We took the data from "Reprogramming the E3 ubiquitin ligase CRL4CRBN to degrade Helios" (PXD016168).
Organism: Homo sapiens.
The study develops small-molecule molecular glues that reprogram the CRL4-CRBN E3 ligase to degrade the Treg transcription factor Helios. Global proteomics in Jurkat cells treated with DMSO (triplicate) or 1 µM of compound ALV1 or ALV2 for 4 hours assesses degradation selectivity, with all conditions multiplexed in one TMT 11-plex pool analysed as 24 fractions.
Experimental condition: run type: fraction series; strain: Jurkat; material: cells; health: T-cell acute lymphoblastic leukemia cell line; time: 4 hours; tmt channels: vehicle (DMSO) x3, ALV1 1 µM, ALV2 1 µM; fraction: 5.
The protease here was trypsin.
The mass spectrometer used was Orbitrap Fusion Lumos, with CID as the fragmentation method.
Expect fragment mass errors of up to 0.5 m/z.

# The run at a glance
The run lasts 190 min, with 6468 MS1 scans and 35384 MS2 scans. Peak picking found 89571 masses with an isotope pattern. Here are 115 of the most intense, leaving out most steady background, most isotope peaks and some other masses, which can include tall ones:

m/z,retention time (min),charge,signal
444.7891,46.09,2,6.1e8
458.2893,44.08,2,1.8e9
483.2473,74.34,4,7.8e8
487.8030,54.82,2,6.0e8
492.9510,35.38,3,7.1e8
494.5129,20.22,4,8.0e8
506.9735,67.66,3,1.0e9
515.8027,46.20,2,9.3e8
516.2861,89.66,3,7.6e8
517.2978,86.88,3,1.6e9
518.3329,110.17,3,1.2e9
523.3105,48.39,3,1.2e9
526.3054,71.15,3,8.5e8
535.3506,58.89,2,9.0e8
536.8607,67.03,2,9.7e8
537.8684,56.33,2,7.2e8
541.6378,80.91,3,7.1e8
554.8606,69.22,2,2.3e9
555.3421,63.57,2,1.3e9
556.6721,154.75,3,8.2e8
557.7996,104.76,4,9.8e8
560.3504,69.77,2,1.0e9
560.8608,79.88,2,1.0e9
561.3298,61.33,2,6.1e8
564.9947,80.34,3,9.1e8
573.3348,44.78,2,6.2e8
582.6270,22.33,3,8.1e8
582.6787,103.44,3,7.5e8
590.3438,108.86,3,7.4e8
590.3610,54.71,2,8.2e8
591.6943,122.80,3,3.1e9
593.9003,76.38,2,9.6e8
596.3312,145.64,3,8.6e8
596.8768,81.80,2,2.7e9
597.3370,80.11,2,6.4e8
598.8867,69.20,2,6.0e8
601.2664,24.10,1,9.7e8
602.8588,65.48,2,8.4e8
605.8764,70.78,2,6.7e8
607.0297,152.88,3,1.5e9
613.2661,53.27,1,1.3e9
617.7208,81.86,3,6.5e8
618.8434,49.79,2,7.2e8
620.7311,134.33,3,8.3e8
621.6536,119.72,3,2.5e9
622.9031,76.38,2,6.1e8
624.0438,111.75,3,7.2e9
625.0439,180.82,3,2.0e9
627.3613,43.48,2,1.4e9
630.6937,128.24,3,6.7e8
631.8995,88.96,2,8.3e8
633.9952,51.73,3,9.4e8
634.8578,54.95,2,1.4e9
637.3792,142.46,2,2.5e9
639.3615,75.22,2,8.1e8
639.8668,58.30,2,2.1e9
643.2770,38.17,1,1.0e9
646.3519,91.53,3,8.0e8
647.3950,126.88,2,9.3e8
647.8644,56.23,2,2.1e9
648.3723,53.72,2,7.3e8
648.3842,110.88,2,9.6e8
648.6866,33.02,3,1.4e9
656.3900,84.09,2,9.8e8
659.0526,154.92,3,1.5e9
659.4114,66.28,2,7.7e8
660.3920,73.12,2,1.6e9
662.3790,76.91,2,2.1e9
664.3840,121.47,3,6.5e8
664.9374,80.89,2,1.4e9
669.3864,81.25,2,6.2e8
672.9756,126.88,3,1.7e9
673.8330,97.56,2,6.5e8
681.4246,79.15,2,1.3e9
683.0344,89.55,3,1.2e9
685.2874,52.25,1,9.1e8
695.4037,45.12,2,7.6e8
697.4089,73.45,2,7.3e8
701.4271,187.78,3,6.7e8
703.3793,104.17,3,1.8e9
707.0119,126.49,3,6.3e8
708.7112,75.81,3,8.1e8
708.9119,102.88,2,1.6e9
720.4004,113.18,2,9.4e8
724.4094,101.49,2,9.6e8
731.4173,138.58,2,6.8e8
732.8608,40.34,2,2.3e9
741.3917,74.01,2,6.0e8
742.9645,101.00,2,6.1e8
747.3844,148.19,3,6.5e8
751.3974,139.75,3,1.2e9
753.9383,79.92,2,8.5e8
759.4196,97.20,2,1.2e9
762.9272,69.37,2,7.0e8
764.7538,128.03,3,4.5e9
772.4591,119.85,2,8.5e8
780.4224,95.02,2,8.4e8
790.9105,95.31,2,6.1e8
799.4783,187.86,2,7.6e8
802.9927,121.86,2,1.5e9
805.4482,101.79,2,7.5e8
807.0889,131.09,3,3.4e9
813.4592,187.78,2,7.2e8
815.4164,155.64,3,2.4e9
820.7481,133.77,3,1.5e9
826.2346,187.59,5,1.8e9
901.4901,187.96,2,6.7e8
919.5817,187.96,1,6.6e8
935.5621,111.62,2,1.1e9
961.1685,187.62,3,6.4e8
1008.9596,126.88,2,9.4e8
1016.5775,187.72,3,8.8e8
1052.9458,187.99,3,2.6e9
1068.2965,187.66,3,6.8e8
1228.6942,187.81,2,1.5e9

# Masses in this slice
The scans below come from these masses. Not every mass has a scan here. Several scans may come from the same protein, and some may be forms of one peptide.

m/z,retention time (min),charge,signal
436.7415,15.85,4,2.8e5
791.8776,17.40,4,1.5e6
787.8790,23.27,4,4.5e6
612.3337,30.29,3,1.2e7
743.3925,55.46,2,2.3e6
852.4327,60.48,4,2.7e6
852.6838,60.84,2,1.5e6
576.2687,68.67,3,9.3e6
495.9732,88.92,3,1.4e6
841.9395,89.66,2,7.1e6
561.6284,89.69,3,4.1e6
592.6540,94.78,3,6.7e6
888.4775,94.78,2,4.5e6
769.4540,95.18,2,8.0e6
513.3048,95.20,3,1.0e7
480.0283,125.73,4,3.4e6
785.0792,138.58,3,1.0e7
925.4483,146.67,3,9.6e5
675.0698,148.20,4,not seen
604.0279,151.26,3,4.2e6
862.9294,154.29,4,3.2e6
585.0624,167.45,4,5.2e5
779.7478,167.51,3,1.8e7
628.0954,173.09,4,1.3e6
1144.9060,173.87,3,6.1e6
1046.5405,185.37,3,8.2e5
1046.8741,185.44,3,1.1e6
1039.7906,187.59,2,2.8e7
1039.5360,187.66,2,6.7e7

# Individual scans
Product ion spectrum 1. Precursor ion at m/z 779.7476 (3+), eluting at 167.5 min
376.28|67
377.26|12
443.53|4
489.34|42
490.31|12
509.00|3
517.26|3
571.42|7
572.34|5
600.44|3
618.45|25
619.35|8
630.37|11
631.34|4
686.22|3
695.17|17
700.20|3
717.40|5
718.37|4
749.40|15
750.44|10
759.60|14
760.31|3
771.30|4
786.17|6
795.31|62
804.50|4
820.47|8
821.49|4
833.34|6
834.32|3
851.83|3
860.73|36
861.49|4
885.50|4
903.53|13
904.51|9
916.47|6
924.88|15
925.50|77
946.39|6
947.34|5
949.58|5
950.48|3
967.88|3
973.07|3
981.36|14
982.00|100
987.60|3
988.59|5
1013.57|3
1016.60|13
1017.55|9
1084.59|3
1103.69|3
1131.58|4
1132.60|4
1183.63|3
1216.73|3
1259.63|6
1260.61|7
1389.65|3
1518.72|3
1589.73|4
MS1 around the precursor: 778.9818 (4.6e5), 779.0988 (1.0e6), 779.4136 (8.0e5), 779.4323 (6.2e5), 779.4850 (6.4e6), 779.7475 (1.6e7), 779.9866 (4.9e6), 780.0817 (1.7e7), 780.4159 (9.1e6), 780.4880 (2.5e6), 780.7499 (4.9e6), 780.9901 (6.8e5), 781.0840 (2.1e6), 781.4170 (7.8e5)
Likeliest peptide: [TMT6plex]-SEALSSVLDQEEAMEIK[TMT6plex] (secure)
Protein: TP53-binding protein 1 (TP53BP1, Q12888)
Fragment assignments:
mz,ion
376.28,y1
795.31,b13++
489.34,y2
860.73,b14++
618.45,y3
695.17,b11++
749.40,y4
924.88,b15++
759.60,b12++
981.36,b16++
903.53,b7
1016.60,b8
377.26,y1 isotope
490.31,y2 isotope
630.37,b4 or b10++
750.44,y4 isotope
904.51,b7 isotope
1017.55,b8 isotope
820.47,y5
619.35,y3 isotope
1259.63,b10
717.40,b5
949.58,y6
1131.58,b9
885.50,b7-H2O
821.49,y5 isotope
804.50,b6
509.00,b8++
600.44,y3-H2O
517.26,b3
950.48,y6 isotope

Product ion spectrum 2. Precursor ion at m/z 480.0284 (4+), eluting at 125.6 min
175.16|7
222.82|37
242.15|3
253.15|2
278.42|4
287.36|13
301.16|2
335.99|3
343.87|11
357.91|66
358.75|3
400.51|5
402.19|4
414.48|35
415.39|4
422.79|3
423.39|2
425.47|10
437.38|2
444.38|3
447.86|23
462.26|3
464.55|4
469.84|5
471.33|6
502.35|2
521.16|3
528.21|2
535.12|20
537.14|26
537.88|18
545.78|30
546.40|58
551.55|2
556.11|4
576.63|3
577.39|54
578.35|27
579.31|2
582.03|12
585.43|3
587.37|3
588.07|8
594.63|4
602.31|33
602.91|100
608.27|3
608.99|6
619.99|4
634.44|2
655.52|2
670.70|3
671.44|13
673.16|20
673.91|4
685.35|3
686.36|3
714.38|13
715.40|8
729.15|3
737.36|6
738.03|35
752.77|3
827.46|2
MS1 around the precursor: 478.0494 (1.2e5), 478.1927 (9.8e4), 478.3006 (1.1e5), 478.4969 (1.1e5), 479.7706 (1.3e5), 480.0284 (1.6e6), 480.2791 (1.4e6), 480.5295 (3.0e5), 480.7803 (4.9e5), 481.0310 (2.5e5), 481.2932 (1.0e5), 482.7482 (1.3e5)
Likeliest peptide: [TMT6plex]-AIYHLQLFEELRR (secure)
Protein: Pyruvate kinase PKM (PKM, P14618)
Fragment assignments:
mz,ion
357.91,b4++
577.39,b3
222.82,y3++
414.48,b5++ or b2
602.31,y9++
545.78,y8++
578.35,b3 isotope
447.86,y10+++
535.12,b7++
673.16,b9++
287.36,y4++
714.38,b4
582.03,b12+++
425.47,y6++
175.16,y1
444.38,y3
301.16,b1
827.46,b5

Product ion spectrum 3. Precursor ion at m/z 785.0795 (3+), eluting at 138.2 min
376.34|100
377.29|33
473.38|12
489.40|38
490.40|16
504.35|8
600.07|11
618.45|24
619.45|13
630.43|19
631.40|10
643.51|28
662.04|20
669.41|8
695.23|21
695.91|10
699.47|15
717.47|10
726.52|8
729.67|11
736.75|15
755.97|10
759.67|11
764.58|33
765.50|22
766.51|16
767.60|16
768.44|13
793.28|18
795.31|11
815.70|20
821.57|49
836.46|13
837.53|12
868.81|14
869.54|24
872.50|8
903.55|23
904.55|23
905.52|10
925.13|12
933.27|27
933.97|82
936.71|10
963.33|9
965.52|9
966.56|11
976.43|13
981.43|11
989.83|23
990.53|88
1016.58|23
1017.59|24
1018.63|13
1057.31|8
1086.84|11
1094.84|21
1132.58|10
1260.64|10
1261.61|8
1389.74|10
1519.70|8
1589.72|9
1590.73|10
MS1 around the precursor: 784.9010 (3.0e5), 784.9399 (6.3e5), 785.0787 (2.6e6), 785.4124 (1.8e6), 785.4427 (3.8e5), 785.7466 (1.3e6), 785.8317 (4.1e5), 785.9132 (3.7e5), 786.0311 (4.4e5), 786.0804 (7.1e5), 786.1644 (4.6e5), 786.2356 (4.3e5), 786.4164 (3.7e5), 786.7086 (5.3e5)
Compared with scan 1, the neutral mass is about 16.00 Da heavier. The peaks in common include scan 1's b5, b7, b8, b11++, b12++, y1, y2 and y3. Shifted by that mass, divided by the ion's charge: that scan's b14++ to 868.81, b15++ to 933.27, b16++ to 989.83, y4 to 765.50, y5 to 836.46.
Likeliest peptide: [TMT6plex]-SEALSSVLDQEEAM[Oxidation]EIK[TMT6plex] (secure)
Protein: TP53-binding protein 1 (TP53BP1, Q12888)
Fragment assignments:
mz,ion
376.34,y1
489.40,y2
377.29,y1 isotope
933.27,b15++
618.45,y3
1016.58,b8
903.55,b7
989.83,b16++
765.50,y4
695.23,b11++
630.43,b4
490.40,y2 isotope
699.47,b5-H2O
868.81,b14++
836.46,y5
619.45,y3 isotope
759.67,b12++
717.47,b5
631.40,b4 isotope
965.52,y6
669.41,y9++

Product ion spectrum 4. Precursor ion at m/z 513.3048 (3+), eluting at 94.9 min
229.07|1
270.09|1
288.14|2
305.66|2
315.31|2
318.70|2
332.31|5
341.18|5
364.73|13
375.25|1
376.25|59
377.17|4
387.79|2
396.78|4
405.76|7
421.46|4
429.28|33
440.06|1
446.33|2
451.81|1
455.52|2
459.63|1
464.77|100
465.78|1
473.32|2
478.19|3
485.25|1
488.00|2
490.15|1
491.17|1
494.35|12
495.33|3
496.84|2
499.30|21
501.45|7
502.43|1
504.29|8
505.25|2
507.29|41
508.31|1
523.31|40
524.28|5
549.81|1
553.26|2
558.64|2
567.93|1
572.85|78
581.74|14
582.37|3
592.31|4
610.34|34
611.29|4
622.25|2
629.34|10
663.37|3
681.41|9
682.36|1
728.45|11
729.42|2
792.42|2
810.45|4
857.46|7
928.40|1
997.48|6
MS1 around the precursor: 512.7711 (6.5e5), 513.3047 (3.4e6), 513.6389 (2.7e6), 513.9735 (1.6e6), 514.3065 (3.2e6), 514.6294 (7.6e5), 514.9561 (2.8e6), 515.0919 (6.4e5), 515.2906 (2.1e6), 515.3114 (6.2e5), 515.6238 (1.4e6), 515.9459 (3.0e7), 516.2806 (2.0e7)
Likeliest peptide: [TMT6plex]-TAVGAVEASFK[TMT6plex] (secure)
Protein: Pyruvate kinase PKM (PKM, P14618)
Fragment assignments:
mz,ion
464.77,b8++
572.85,b10-H2O++
376.25,y1
507.29,precursor-H2O+++
523.31,y2
610.34,y3
429.28,b7++
499.30,b9-H2O++
581.74,b10++
364.73,b6++
728.45,b6
629.34,b5
681.41,y4
405.76,y5++
857.46,b7
997.48,b9-H2O
524.28,y2 isotope
341.18,y4++
592.31,y3-H2O
377.17,y1 isotope
810.45,y5
611.29,y3 isotope
396.78,y5-H2O++
663.37,y4-H2O
473.32,a3
729.42,b6 isotope
446.33,y6-H2O++
682.36,y4 isotope

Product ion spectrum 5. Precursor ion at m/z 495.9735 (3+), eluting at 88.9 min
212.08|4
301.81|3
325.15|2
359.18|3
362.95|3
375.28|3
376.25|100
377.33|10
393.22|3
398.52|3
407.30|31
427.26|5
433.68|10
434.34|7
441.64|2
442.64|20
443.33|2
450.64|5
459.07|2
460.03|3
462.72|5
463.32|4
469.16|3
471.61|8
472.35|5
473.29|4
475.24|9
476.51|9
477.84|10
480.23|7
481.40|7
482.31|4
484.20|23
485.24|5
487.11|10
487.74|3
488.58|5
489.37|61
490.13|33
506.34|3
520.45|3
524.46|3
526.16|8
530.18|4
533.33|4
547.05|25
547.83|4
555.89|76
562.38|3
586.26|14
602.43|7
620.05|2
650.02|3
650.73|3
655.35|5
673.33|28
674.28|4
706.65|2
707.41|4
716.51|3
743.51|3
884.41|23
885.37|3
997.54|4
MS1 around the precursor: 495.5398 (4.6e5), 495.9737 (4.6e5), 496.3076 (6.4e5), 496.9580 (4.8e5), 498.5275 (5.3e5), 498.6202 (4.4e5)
Likeliest peptide: [TMT6plex]-EINSPNLLK[TMT6plex] (secure)
Protein: Son of sevenless homolog 1 (SOS1, Q07889) (or a close relative)
Fragment assignments:
mz,ion
376.25,y1
555.89,b8++
489.37,y2
407.30,y5++
673.33,b4
547.05,b8-H2O++
884.41,b6
442.64,b6++
586.26,b3
377.33,y1 isotope
433.68,b6-H2O++
602.43,y3
655.35,b4-H2O
997.54,b7
674.28,b4 isotope
885.37,b6 isotope
716.51,y4

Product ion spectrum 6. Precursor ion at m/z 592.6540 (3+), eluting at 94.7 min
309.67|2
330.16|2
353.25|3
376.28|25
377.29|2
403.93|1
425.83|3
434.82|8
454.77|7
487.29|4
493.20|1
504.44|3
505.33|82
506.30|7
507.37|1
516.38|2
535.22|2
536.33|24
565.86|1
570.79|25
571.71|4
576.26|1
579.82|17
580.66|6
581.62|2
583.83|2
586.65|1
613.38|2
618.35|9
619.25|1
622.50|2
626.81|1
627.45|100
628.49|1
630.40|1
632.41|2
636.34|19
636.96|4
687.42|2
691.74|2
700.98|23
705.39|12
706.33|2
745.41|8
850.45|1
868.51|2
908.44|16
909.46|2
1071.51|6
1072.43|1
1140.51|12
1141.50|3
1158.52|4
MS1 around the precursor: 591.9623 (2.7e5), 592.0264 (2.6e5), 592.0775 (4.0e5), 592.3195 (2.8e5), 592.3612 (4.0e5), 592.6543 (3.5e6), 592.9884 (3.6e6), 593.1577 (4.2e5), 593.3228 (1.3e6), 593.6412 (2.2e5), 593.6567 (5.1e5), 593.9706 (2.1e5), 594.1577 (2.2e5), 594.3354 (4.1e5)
Likeliest peptide: [TMT6plex]-ESGELYYSIEK[TMT6plex] (secure)
Protein: TP53-binding protein 1 (TP53BP1, Q12888)
Fragment assignments:
mz,ion
627.45,b9-H2O++
505.33,y2
570.79,b8-H2O++
376.28,y1
536.33,b7++
700.98,b10++
636.34,b9++
579.82,b8++
908.44,b6
705.39,y4
1140.51,b8-H2O
618.35,y3
434.82,y5++
745.41,b5
454.77,b6++
506.30,y2 isotope
1071.51,b7
1158.52,b8
487.29,y2-H2O
353.25,y4++
425.83,y5-H2O++
1141.50,b8-H2O isotope
909.46,b6 isotope
868.51,y5
309.67,y3++
706.33,y4 isotope
687.42,y4-H2O
377.29,y1 isotope
619.25,y3 isotope
1072.43,b7 isotope

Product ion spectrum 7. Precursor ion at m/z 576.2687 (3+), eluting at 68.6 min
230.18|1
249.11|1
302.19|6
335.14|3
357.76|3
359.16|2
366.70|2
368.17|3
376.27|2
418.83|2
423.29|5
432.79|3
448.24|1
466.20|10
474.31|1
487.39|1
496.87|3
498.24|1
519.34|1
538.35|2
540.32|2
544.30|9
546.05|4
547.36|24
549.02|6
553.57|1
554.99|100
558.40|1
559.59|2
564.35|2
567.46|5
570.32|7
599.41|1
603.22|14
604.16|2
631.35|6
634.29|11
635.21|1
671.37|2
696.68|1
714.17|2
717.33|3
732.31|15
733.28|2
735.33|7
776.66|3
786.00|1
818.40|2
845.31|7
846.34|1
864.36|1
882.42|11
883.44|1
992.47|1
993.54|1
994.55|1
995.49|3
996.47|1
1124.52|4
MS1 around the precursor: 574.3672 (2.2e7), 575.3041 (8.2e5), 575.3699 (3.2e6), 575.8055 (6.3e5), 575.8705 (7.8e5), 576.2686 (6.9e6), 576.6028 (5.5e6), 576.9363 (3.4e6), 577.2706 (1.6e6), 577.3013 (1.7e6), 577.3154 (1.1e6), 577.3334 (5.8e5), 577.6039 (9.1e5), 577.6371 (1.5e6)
Likeliest peptide: [TMT6plex]-AM[Oxidation]ADTFLEHMC[Carbamidomethyl]R (secure)
Protein: Pyruvate kinase PKM (PKM, P14618)
Fragment assignments:
mz,ion
547.36,y8++
732.31,y5
603.22,y4
634.29,b4
882.42,b6
466.20,y3
735.33,b5
570.32,precursor-H2O+++
845.31,y6
302.19,y4++
423.29,y6++
1124.52,b8
717.33,b5-H2O
496.87,y7++
335.14,y2
432.79,b6-H2O++
368.17,b5++
995.49,b7
733.28,y5 isotope
604.16,y4 isotope
992.47,y7
635.21,b4 isotope
996.47,b7 isotope
883.44,b6 isotope
846.34,y6 isotope

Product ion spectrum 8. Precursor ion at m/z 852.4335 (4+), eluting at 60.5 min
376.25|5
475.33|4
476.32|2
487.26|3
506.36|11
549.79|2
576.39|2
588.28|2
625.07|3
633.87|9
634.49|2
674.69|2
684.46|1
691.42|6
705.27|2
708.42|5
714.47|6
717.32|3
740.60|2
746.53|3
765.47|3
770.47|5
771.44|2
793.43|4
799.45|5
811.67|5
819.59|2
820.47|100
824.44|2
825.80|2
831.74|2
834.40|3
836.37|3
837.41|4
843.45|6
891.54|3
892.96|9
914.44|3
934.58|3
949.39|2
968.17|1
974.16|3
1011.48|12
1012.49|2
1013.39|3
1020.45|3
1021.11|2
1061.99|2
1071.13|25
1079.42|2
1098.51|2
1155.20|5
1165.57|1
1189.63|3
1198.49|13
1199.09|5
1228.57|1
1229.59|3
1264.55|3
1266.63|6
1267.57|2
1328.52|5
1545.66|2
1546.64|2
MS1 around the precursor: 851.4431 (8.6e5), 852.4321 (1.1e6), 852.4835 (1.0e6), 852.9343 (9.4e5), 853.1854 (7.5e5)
Likeliest peptide: [TMT6plex]-VESGDPSLHPPPSPGTPSATPASPPASATPSQR (probable)
Protein: Taperin (TPRN, Q4KMQ1)
Fragment assignments:
mz,ion
1071.13,b20++ or y23-H2O++
1198.49,b23++
1011.48,y10
506.36,y10++
892.96,b16++
633.87,y13++
1266.63,y13
799.45,y8-H2O
1155.20,b22++
487.26,y4
1020.45,b19++
765.47,b13++
1189.63,b23-H2O++
914.44,y9
746.53,y7
717.32,b5
1061.99,b20-H2O++
1098.51,y11
1012.49,y10 isotope
1267.57,y13 isotope

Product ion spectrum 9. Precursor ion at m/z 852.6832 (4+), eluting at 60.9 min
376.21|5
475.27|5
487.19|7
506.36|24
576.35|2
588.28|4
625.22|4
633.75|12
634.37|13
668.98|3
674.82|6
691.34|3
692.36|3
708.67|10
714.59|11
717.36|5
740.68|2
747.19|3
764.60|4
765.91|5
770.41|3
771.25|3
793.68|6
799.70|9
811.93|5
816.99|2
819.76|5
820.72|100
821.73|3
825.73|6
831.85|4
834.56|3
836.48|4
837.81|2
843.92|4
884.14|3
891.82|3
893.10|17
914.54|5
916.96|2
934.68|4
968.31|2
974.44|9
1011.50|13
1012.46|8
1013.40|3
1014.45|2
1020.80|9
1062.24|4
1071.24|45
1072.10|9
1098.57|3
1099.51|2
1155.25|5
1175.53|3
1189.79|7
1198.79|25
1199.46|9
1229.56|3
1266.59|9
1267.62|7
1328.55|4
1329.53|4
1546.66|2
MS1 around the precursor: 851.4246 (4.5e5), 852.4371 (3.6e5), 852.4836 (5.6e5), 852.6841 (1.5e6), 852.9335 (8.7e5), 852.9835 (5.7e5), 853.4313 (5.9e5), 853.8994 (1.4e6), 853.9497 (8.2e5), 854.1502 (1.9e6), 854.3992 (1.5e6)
Likeliest peptide: [TMT6plex]-VESGDPSLHPPPSPGTPSATPASPPASATPSQR isolated at M+1 (probable)
Protein: Taperin (TPRN, Q4KMQ1)
Fragment assignments:
mz,ion
1071.24,b20++
1198.79,b23++
506.36,y10++
893.10,b16++
1011.50,y10
633.75,y13++
1020.80,b19++
974.44,y21-NH3++ or y21-H2O++
1266.59,y13
1012.46,y10 isotope
1267.62,y13 isotope
487.19,y4
717.36,b5
1155.25,b22++
811.93,y17++
914.54,y9
588.28,y5
1098.57,y11
1099.51,y11 isotope

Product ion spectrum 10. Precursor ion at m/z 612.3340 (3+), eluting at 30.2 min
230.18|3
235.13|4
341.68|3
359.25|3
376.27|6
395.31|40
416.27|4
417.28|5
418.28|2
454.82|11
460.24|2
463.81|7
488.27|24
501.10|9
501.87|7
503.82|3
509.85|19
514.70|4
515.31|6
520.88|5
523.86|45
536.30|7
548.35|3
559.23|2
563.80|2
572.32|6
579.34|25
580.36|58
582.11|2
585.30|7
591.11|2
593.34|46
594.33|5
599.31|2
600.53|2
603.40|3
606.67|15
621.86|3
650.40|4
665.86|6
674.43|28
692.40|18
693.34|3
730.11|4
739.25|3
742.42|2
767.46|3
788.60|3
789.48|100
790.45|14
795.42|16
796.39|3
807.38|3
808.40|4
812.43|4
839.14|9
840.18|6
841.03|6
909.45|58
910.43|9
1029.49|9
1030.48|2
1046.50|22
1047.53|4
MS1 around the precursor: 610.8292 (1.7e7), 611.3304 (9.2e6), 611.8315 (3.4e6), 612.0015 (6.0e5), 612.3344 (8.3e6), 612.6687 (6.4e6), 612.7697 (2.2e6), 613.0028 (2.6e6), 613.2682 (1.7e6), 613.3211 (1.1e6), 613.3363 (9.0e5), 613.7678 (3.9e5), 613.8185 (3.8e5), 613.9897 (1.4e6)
Likeliest peptide: [TMT6plex]-EEPPINHPVGC[Carbamidomethyl]K[TMT6plex] (secure)
Protein: Box C/D snoRNA protein 1 (ZNHIT6, Q9NWK9)
Fragment assignments:
mz,ion
789.48,y5
909.45,b6
593.34,y3
523.86,b7++
395.31,y5++
674.43,y10++ or y4-H2O
488.27,b2
1046.50,b7
692.40,y4
795.42,b5
606.67,precursor-H2O+++
790.45,y5 isotope
910.43,b6 isotope
1029.49,b7-NH3
536.30,y2
585.30,b3
463.81,y6++
572.32,b8++
376.27,y1
520.88,y7++
594.33,y3 isotope
1047.53,b7 isotope
650.40,b10++
621.86,b9++
693.34,y4 isotope
767.46,a5
796.39,b5 isotope
1030.48,b7-NH3 isotope
460.24,a2

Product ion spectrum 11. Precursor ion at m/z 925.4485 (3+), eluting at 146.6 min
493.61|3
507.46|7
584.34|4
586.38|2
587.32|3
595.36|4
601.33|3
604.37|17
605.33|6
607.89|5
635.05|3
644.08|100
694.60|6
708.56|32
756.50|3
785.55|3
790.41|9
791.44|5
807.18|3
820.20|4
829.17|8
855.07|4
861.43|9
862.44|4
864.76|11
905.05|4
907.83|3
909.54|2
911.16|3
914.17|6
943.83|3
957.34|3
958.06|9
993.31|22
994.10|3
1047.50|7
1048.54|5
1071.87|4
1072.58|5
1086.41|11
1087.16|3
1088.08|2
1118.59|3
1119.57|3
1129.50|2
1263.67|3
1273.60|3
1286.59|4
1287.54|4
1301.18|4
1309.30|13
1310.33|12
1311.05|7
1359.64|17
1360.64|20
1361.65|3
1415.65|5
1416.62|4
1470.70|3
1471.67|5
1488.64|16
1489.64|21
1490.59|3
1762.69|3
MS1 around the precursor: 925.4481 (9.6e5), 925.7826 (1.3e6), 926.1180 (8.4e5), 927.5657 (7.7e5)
Likeliest peptide: [TMT6plex]-GASRPWEGTDEPGSAWAWPGFQR (secure)
Protein: Torsin-3A (TOR3A, Q9H497)
Fragment assignments:
mz,ion
644.08,b10++
708.56,b11++
993.31,b17++
604.37,y5
1359.64,y12
1488.64,y13
1086.41,b18++
864.76,b15++
861.43,y7
790.41,y6
829.17,b14++
1047.50,y8
605.33,y5 isotope
1415.65,b11
1471.67,y13-NH3
1048.54,y8 isotope
791.44,y6 isotope
1286.59,b10
862.44,y7 isotope
1287.54,b10 isotope
1416.62,b11 isotope
584.34,b4-NH3
1118.59,y9
785.55,b13++
1470.70,y13-H2O
587.32,y5-NH3
601.33,b4

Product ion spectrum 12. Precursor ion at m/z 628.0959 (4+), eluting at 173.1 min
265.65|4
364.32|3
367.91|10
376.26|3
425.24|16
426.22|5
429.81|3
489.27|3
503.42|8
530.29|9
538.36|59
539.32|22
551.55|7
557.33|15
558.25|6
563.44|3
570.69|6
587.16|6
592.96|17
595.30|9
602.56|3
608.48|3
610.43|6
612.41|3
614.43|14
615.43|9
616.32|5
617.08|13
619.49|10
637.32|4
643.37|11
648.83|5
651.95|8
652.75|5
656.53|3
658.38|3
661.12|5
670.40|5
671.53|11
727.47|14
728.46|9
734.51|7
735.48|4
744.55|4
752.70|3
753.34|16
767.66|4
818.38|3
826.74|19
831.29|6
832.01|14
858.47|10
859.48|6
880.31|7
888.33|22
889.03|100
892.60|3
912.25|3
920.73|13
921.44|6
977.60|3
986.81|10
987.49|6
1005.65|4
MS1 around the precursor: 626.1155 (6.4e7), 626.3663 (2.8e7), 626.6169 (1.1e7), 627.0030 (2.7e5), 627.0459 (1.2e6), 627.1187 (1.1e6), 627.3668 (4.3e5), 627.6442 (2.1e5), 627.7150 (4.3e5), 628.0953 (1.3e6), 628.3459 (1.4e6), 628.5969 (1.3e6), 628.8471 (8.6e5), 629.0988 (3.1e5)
Likeliest peptide: [TMT6plex]-EVVLGMFYLHDQNPVLLHR (secure)
Protein: Receptor-interacting serine/threonine-protein kinase 3 (RIPK3, Q9Y572)
Fragment assignments:
mz,ion
538.36,y4
888.33,b13++
826.74,y13++
425.24,y3
753.34,y12++
557.33,b3
727.47,b5
920.73,y15++
671.53,y11++
858.47,b6
986.81,b15++
367.91,y6++
595.30,y14+++
728.46,b5 isotope
734.51,y6
558.25,b3 isotope
987.49,b7-H2O
859.48,b6 isotope
670.40,b4
426.22,y3 isotope
735.48,y6 isotope
1005.65,b7
637.32,y5

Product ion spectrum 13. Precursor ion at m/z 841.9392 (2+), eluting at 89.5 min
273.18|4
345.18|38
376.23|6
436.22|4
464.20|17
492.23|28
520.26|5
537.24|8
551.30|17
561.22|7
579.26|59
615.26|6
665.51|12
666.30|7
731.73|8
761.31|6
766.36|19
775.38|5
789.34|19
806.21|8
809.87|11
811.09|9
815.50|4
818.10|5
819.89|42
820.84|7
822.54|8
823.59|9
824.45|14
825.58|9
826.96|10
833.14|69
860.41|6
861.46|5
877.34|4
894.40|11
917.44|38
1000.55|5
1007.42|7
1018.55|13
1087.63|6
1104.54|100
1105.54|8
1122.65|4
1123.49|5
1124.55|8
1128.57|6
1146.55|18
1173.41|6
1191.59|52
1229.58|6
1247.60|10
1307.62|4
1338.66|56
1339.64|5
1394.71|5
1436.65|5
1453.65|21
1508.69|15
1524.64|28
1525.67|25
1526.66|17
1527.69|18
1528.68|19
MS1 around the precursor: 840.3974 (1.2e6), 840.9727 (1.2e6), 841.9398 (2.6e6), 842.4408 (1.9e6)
Likeliest peptide: [TMT6plex]-DFSPLQTQTFNR (secure)
Protein: Rho GTPase-activating protein 11A (ARHGAP11A, Q6P4F7)
Fragment assignments:
mz,ion
1104.54,y9
833.14,precursor-H2O++
579.26,b3
1338.66,y11
1191.59,y10
345.18,b1
917.44,b6
492.23,b2
766.36,y6
789.34,b5
1146.55,b8
464.20,a2
551.30,a3
1508.69,b11
1018.55,b7
894.40,y7
1247.60,b9
537.24,y4
1105.54,y9 isotope
561.22,b3-H2O
1007.42,y8
1087.63,y9-NH3
1128.57,b8-H2O
1229.58,b9-H2O
761.31,a5
1339.64,y11 isotope
1000.55,b7-H2O
1394.71,b10
520.26,y4-NH3
877.34,y7-NH3
436.22,y3

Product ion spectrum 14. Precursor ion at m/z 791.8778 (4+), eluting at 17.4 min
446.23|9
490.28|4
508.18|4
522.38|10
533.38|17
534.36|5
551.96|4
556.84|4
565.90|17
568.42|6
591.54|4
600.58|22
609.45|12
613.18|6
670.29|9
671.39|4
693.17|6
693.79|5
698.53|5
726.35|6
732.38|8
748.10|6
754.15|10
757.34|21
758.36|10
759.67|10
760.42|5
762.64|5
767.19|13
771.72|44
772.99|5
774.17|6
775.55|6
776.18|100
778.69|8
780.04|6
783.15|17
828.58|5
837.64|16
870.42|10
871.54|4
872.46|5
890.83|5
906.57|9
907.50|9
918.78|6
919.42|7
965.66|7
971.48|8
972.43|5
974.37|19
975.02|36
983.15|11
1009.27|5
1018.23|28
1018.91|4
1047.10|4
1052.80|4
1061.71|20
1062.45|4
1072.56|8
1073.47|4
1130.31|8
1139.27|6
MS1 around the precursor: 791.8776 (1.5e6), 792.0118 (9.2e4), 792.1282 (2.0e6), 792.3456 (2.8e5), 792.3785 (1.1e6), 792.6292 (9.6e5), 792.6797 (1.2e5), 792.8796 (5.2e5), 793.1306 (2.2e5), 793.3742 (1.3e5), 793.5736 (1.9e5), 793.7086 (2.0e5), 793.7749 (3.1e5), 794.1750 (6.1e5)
Likeliest peptide: [TMT6plex]-LSQNSM[Oxidation]HSSPASSNYQQTTISHSPSSR (secure)
Protein: Nipped-B-like protein (NIPBL, Q6KC79)
Fragment assignments:
mz,ion
771.72,b13-H2O++ or b13-NH3++
1018.23,y19++
757.34,y7
1061.71,y20++
565.90,b8++
533.38,y5
837.64,b14++
609.45,b9++
983.15,b16++
758.36,y7 isotope
522.38,b7++
870.42,y8
446.23,y4
906.57,b6 or y25-H2O+++
670.29,y6
971.48,y9
1072.56,y10
972.43,y9 isotope
534.36,y5 isotope
871.54,y8 isotope
1073.47,y10 isotope
671.39,y6 isotope
1047.10,b17++

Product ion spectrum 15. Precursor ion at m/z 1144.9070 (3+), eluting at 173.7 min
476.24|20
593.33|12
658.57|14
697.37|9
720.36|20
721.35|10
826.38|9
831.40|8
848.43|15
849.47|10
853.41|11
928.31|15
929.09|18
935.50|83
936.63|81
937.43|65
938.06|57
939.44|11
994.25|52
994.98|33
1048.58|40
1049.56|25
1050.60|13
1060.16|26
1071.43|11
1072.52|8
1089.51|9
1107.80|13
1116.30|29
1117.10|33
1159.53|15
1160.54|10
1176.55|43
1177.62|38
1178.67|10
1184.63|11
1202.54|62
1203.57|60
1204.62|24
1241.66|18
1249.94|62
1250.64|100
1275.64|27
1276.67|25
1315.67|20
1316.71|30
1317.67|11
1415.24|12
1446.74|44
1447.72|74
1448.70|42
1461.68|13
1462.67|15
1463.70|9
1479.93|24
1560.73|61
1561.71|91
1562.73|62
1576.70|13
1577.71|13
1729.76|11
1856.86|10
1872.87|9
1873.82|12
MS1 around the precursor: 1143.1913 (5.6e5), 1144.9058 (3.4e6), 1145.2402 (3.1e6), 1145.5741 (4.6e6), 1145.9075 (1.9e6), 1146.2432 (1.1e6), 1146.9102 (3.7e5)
Likeliest peptide: [TMT6plex]-FVPAENDSILMNPAQDGEVQLSQNDDK[TMT6plex] (secure)
Protein: TP53-binding protein 1 (TP53BP1, Q12888)
Fragment assignments:
mz,ion
935.50,y6
1249.94,b21++
1202.54,b9
1560.73,b12
1203.57,b9 isotope
994.25,y16++
1446.74,b11
1176.55,y8
1048.58,y7
1177.62,y8 isotope
1116.30,y18++
1275.64,y9
1049.56,y7 isotope
1276.67,y9 isotope
476.24,b2
720.36,y4
1315.67,b10
929.09,b15++
848.43,y5
1462.67,b25-H2O++
1159.53,y8-NH3
658.57,b10++
1461.68,y11
1577.71,y12 isotope
1576.70,y12
1873.82,y15 isotope
853.41,y13++
1856.86,b15
849.47,y5 isotope
721.35,y4 isotope
1160.54,y8-NH3 isotope
1089.51,b8
1872.87,y15
831.40,y5-NH3

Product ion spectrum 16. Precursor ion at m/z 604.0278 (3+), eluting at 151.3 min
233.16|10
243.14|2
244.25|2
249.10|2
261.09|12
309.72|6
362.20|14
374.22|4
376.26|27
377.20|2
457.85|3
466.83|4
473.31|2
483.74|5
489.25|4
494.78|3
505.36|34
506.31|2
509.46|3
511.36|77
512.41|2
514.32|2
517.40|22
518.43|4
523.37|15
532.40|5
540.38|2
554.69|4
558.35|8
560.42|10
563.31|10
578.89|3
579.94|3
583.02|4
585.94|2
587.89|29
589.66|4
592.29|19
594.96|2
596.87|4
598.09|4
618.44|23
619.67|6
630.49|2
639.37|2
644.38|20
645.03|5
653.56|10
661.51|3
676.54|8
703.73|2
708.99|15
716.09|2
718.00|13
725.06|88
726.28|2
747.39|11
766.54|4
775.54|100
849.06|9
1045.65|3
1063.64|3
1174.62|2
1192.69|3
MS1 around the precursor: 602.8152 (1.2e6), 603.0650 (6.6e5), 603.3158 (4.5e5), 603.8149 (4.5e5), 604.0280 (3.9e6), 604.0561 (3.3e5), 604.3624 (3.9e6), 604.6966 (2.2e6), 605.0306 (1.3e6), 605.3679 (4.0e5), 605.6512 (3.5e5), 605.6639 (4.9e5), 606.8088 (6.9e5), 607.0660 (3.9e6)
Likeliest peptide: unidentified

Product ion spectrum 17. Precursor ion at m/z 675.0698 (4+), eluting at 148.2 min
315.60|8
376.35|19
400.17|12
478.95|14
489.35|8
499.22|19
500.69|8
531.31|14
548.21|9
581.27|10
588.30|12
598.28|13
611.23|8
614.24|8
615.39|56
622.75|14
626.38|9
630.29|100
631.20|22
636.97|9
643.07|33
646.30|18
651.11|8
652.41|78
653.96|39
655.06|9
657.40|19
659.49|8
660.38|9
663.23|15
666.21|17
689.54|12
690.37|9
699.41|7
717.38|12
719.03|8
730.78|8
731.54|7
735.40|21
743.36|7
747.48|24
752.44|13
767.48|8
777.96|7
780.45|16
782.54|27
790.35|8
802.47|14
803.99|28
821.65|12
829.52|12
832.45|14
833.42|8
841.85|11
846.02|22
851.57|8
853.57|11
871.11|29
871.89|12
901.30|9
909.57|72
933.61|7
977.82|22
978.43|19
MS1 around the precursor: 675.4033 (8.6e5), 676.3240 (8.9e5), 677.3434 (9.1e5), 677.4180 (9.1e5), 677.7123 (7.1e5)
Likeliest peptide: [TMT6plex]-DSVWDC[Carbamidomethyl]VIFHDVDHLPENDR (secure)
Protein: Beta-1,4-galactosyltransferase 6 (B4GALT6, Q9UBX8)
Fragment assignments:
mz,ion
630.29,y5
652.41,b14+++
909.57,b13++
803.99,y13++
747.48,y12++
631.20,y5 isotope
978.43,y8-NH3 or b14++
802.47,b11++
531.31,b3
832.45,b5
717.38,b4
853.57,y14++
833.42,b5 isotope
743.36,y6
699.41,b4-H2O
933.61,y15++

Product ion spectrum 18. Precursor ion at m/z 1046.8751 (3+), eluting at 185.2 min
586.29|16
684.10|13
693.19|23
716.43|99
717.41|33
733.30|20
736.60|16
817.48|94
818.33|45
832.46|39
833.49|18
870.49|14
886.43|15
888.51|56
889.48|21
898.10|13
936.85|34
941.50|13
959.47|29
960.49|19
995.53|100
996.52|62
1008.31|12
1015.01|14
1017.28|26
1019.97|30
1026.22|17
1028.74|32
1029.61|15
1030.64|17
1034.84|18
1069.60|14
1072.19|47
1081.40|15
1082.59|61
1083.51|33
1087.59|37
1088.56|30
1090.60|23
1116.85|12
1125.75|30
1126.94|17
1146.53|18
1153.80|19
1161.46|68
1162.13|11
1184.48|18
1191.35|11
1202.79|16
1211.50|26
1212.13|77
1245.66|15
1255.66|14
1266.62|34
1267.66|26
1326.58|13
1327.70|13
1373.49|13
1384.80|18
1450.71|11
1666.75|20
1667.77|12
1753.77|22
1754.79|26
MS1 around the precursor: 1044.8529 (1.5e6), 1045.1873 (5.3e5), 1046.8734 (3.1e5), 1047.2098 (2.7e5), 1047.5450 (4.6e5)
Likeliest peptide: [TMT6plex]-QEVFVYSPSPSSESPSLGAAATPIIMSR isolated at M+1 (secure)
Protein: Rap1 GTPase-activating protein 2 (RAP1GAP2, Q684P5)
Fragment assignments:
mz,ion
995.53,b6
716.43,y6
817.48,y7
1161.46,b21++
996.52,b6 isotope
1082.59,b7
888.51,y8
1072.19,y22++
818.33,y7 isotope
832.46,b5
1087.59,y11
936.85,y19++
1266.62,b9
1083.51,b7 isotope
717.41,y6 isotope
1028.74,y21++
1125.75,b20++
1088.56,y11 isotope
959.47,y9
1211.50,b22++
1267.66,b9 isotope
1754.79,b14 isotope
693.19,y14++
1753.77,b14
889.48,y8 isotope
733.30,b4
1666.75,b13
960.49,y9 isotope
1153.80,y23++
833.49,b5 isotope
1384.80,y14
1030.64,y10
1026.22,b17++
736.60,y15++
586.29,b3
1069.60,y11-H2O
870.49,y8-H2O
1373.49,b25++
1326.58,y26++
941.50,y9-H2O
1667.77,b13 isotope
1450.71,b11

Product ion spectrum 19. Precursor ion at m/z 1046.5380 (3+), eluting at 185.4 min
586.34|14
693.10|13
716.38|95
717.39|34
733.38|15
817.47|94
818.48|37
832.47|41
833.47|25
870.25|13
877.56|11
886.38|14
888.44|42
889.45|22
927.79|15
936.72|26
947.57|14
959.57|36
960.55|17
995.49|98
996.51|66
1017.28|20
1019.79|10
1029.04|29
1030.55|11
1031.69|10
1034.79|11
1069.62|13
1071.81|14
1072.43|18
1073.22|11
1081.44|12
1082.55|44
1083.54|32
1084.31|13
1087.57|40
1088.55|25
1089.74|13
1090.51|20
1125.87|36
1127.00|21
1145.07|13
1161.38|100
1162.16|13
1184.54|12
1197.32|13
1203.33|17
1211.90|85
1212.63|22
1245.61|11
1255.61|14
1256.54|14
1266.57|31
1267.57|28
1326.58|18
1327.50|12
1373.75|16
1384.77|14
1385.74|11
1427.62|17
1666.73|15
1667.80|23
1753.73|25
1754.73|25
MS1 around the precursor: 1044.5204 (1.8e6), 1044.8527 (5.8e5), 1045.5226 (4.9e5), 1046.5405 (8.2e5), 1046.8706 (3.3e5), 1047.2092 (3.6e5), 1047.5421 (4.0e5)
Likeliest peptide: [TMT6plex]-QEVFVYSPSPSSESPSLGAAATPIIMSR (secure)
Protein: Rap1 GTPase-activating protein 2 (RAP1GAP2, Q684P5)
Fragment assignments:
mz,ion
1161.38,b21++
995.49,b6
716.38,y6
817.47,y7
1211.90,b22++
996.51,b6 isotope
1082.55,b7
888.44,y8
832.47,b5
1087.57,y11
818.48,y7 isotope
959.57,y9
1125.87,b20++
717.39,y6 isotope
1083.54,b7 isotope
1266.57,b9
1267.57,b9 isotope
936.72,y19++
1753.73,b14
1088.55,y11 isotope
1754.73,b14 isotope
833.47,b5 isotope
889.45,y8 isotope
1090.51,b19++
1326.58,y26++
1072.43,y22++
1203.33,y24++
960.55,y9 isotope
1666.73,b13
733.38,b4
1384.77,y14
586.34,b3
1069.62,y11-H2O
693.10,y14++
1030.55,y10
877.56,b14++
1385.74,y14 isotope

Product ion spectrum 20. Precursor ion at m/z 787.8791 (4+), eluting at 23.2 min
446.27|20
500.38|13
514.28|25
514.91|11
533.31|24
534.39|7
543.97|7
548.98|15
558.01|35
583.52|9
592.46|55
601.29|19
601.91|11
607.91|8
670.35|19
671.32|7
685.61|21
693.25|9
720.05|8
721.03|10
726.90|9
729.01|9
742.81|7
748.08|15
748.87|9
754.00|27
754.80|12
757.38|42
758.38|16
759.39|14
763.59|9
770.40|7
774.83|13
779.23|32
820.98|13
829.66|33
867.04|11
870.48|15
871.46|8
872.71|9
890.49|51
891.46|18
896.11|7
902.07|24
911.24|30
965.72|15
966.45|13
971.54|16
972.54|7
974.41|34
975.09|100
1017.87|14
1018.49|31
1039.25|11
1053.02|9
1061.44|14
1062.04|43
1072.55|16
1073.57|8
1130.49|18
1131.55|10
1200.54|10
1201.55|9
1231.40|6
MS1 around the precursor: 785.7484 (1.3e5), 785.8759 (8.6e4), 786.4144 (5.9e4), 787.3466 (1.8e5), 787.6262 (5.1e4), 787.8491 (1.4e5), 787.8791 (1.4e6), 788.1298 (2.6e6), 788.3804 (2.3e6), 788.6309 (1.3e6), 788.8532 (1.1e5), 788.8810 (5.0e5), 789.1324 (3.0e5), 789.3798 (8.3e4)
Relative to scan 14, the neutral mass is about 15.99 Da lighter. The peaks in common include that scan's y4, y5, y6, y7, y8, y9, y10 and y20++. Shifted by that mass, divided by the ion's charge: scan 14's b7++ to 514.28, b8++ to 558.01, b14++ to 829.66, b16++ to 975.09, b17++ to 1039.25.
Likeliest peptide: [TMT6plex]-LSQNSMHSSPASSNYQQTTISHSPSSR (secure)
Protein: Nipped-B-like protein (NIPBL, Q6KC79)
Fragment assignments:
mz,ion
975.09,b16++
890.49,b6 or y16++
757.38,y7
558.01,b8++
974.41,y18++
829.66,b14++
911.24,b15++
514.28,b7++
533.31,y5
902.07,b15-H2O++ or b23+++
685.61,b11++
446.27,y4
601.29,b9++ or y11++
670.35,y6
1072.55,y10
971.54,y9
758.38,y7 isotope
870.48,y8
1061.44,y20++
1039.25,b17++
1200.54,y11
729.01,b12++
1073.57,y10 isotope
871.46,y8 isotope
534.39,y5 isotope
671.32,y6 isotope
972.54,y9 isotope

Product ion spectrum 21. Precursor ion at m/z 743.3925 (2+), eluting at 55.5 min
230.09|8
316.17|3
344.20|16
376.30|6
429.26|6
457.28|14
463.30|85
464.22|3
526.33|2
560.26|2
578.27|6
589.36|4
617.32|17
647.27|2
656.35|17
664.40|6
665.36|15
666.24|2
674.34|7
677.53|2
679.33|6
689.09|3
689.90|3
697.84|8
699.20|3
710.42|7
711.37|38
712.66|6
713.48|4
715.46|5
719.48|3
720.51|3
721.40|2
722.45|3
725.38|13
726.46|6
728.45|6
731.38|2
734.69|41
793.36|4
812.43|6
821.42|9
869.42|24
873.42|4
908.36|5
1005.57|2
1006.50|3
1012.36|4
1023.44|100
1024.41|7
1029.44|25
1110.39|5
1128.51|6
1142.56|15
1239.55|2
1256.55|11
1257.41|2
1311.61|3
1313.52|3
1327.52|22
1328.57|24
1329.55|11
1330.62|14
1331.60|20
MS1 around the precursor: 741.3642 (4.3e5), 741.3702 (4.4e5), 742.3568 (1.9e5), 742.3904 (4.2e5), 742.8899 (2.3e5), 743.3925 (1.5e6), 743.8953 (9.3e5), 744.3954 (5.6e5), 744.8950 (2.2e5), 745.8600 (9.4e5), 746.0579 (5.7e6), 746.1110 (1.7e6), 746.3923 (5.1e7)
Likeliest peptide: [TMT6plex]-NLC[Carbamidomethyl]GFSDSK[TMT6plex] (secure)
Protein: Nipped-B-like protein (NIPBL, Q6KC79)
Fragment assignments:
mz,ion
1023.44,b7
463.30,y2
734.69,precursor-H2O++
1029.44,y7
869.42,y6
656.35,b4-H2O
617.32,b3
344.20,b1
665.36,y4
1142.56,y8
457.28,b2
821.42,b5
1024.41,b7 isotope
674.34,b4
429.26,a2
376.30,y1
812.43,y5
578.27,y3
908.36,b6
1110.39,b8
793.36,a5
589.36,a3
1012.36,y7-NH3
1006.50,b7-NH3
316.17,a1
464.22,y2 isotope
647.27,y4-H2O
560.26,y3-H2O
1005.57,b7-H2O
666.24,y4 isotope

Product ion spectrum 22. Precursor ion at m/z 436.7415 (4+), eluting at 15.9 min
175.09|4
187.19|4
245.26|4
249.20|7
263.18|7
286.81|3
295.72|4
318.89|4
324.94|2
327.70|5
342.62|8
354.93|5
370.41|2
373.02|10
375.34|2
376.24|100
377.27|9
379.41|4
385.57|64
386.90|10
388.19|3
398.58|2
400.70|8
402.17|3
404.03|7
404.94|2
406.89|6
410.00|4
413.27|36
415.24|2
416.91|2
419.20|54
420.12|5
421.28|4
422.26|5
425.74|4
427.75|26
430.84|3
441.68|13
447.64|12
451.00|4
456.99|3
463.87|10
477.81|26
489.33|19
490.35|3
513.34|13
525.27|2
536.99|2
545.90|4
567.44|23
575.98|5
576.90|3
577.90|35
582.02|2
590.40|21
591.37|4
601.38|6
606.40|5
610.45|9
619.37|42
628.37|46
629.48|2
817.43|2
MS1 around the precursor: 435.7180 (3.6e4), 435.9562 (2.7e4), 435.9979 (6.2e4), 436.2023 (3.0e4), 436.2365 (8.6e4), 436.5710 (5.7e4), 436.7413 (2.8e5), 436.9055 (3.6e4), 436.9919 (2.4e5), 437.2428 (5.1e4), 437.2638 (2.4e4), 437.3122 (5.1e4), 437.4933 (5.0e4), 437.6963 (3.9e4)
Likeliest peptide: [TMT6plex]-GTHEYHAETIK[TMT6plex] (secure)
Protein: Pyruvate kinase PKM (PKM, P14618)
Fragment assignments:
mz,ion
376.24,y1
385.57,b8+++
419.20,b9+++
628.37,b9++
619.37,b9-H2O++
577.90,b8++
477.81,b6++
590.40,y3
489.33,y2
513.34,b7++
386.90,y5-H2O++
610.45,y8++
377.27,y1 isotope
342.62,b7+++
545.90,y7++
591.37,y3 isotope
388.19,b2
490.35,y2 isotope
525.27,b3
817.43,b5

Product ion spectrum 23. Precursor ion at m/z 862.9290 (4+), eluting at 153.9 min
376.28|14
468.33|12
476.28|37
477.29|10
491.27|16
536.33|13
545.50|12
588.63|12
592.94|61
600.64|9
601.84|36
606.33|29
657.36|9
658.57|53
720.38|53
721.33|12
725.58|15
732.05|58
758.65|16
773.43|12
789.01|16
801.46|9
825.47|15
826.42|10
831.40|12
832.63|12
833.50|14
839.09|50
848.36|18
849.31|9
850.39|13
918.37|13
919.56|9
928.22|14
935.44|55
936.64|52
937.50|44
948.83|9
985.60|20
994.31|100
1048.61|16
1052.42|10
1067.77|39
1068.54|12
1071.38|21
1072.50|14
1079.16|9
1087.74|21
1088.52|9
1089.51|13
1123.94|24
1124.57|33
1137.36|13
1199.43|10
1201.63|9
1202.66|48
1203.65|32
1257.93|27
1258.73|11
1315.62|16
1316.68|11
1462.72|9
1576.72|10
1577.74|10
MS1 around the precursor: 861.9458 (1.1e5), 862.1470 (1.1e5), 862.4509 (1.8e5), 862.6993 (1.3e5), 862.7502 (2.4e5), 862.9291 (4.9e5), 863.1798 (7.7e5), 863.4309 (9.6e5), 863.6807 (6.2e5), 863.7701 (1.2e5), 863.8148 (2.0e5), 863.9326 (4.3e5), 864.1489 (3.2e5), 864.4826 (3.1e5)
Relative to scan 15, the neutral mass is about 15.99 Da heavier. Recurring here: scan 15's b9, b10, b10++, y4, y5, y6, y7 and y12. Shifted by that mass, divided by the ion's charge: that scan's b11 to 1462.72, b21++ to 1257.93, y18++ to 1123.94.
Likeliest peptide: [TMT6plex]-FVPAENDSILM[Oxidation]NPAQDGEVQLSQNDDK[TMT6plex] (secure)
Protein: TP53-binding protein 1 (TP53BP1, Q12888)
Fragment assignments:
mz,ion
994.31,y16++ or b16++
935.44,y6
720.38,y4
658.57,b10++
1202.66,b9
1067.77,y17++
476.28,b2
601.84,b9++
1203.65,b9 isotope
606.33,y3
1257.93,b21++
1123.94,y18++
1087.74,b18++
848.36,y5
1048.61,y7
1315.62,b10
491.27,y2
789.01,y12++ or b12++
376.28,y1
1089.51,b8
1137.36,b19++
721.33,y4 isotope
468.33,y6++
831.40,y5-NH3
773.43,b5
1316.68,b10 isotope
1576.72,y12
1577.74,y12 isotope
477.29,b2 isotope
1462.72,b11
849.31,y5 isotope

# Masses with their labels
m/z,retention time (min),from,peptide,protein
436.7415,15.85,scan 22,[TMT6plex]-GTHEYHAETIK[TMT6plex],PKM
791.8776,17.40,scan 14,[TMT6plex]-LSQNSM[Oxidation]HSSPASSNYQQTTISHSPSSR,NIPBL
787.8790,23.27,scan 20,[TMT6plex]-LSQNSMHSSPASSNYQQTTISHSPSSR,NIPBL
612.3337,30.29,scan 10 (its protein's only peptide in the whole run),[TMT6plex]-EEPPINHPVGC[Carbamidomethyl]K[TMT6plex],ZNHIT6 (rests on one peptide)
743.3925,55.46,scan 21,[TMT6plex]-NLC[Carbamidomethyl]GFSDSK[TMT6plex],NIPBL
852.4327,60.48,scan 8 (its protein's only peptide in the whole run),[TMT6plex]-VESGDPSLHPPPSPGTPSATPASPPASATPSQR,TPRN (rests on one peptide)
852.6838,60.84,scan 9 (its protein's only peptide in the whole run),[TMT6plex]-VESGDPSLHPPPSPGTPSATPASPPASATPSQR isolated at M+1,TPRN (rests on one peptide)
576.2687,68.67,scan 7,[TMT6plex]-AM[Oxidation]ADTFLEHMC[Carbamidomethyl]R,PKM
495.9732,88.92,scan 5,[TMT6plex]-EINSPNLLK[TMT6plex],SOS1 (or a close relative)
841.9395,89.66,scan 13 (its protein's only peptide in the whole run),[TMT6plex]-DFSPLQTQTFNR,ARHGAP11A (rests on one peptide)
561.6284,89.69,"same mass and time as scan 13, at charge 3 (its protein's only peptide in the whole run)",[TMT6plex]-DFSPLQTQTFNR,ARHGAP11A (rests on one peptide)
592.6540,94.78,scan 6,[TMT6plex]-ESGELYYSIEK[TMT6plex],TP53BP1
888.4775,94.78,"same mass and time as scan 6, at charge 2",[TMT6plex]-ESGELYYSIEK[TMT6plex],TP53BP1
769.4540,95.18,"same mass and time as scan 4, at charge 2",[TMT6plex]-TAVGAVEASFK[TMT6plex],PKM
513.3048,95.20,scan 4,[TMT6plex]-TAVGAVEASFK[TMT6plex],PKM
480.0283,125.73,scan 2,[TMT6plex]-AIYHLQLFEELRR,PKM
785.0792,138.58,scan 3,[TMT6plex]-SEALSSVLDQEEAM[Oxidation]EIK[TMT6plex],TP53BP1
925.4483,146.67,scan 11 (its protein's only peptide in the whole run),[TMT6plex]-GASRPWEGTDEPGSAWAWPGFQR,TOR3A (rests on one peptide)
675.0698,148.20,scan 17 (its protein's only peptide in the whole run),[TMT6plex]-DSVWDC[Carbamidomethyl]VIFHDVDHLPENDR,B4GALT6 (rests on one peptide)
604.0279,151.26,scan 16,no label,-
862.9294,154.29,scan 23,[TMT6plex]-FVPAENDSILM[Oxidation]NPAQDGEVQLSQNDDK[TMT6plex],TP53BP1
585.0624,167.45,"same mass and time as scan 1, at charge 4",[TMT6plex]-SEALSSVLDQEEAMEIK[TMT6plex],TP53BP1
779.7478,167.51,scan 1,[TMT6plex]-SEALSSVLDQEEAMEIK[TMT6plex],TP53BP1
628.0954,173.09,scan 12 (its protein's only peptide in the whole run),[TMT6plex]-EVVLGMFYLHDQNPVLLHR,RIPK3 (rests on one peptide)
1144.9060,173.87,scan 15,[TMT6plex]-FVPAENDSILMNPAQDGEVQLSQNDDK[TMT6plex],TP53BP1
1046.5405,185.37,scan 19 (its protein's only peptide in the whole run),[TMT6plex]-QEVFVYSPSPSSESPSLGAAATPIIMSR,RAP1GAP2 (rests on one peptide)
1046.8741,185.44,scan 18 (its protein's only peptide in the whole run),[TMT6plex]-QEVFVYSPSPSSESPSLGAAATPIIMSR isolated at M+1,RAP1GAP2 (rests on one peptide)
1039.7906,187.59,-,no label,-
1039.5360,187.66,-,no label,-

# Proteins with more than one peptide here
- Scans 1, 3, 6, 15 and 23: 3 peptides of TP53-binding protein 1 (TP53BP1, Q12888). These scans cover residues 559-585, 635-651 and 1564-1574 of its 1972 residues.
- Scans 2, 4, 7 and 22: 4 peptides of Pyruvate kinase PKM (PKM, P14618). These scans cover residues 21-32, 79-89, 388-400 and 412-422 of its 531 residues.
- Scans 14, 20 and 21: 2 peptides of Nipped-B-like protein (NIPBL, Q6KC79). These scans cover residues 128-154 and 2555-2563 of its 2804 residues.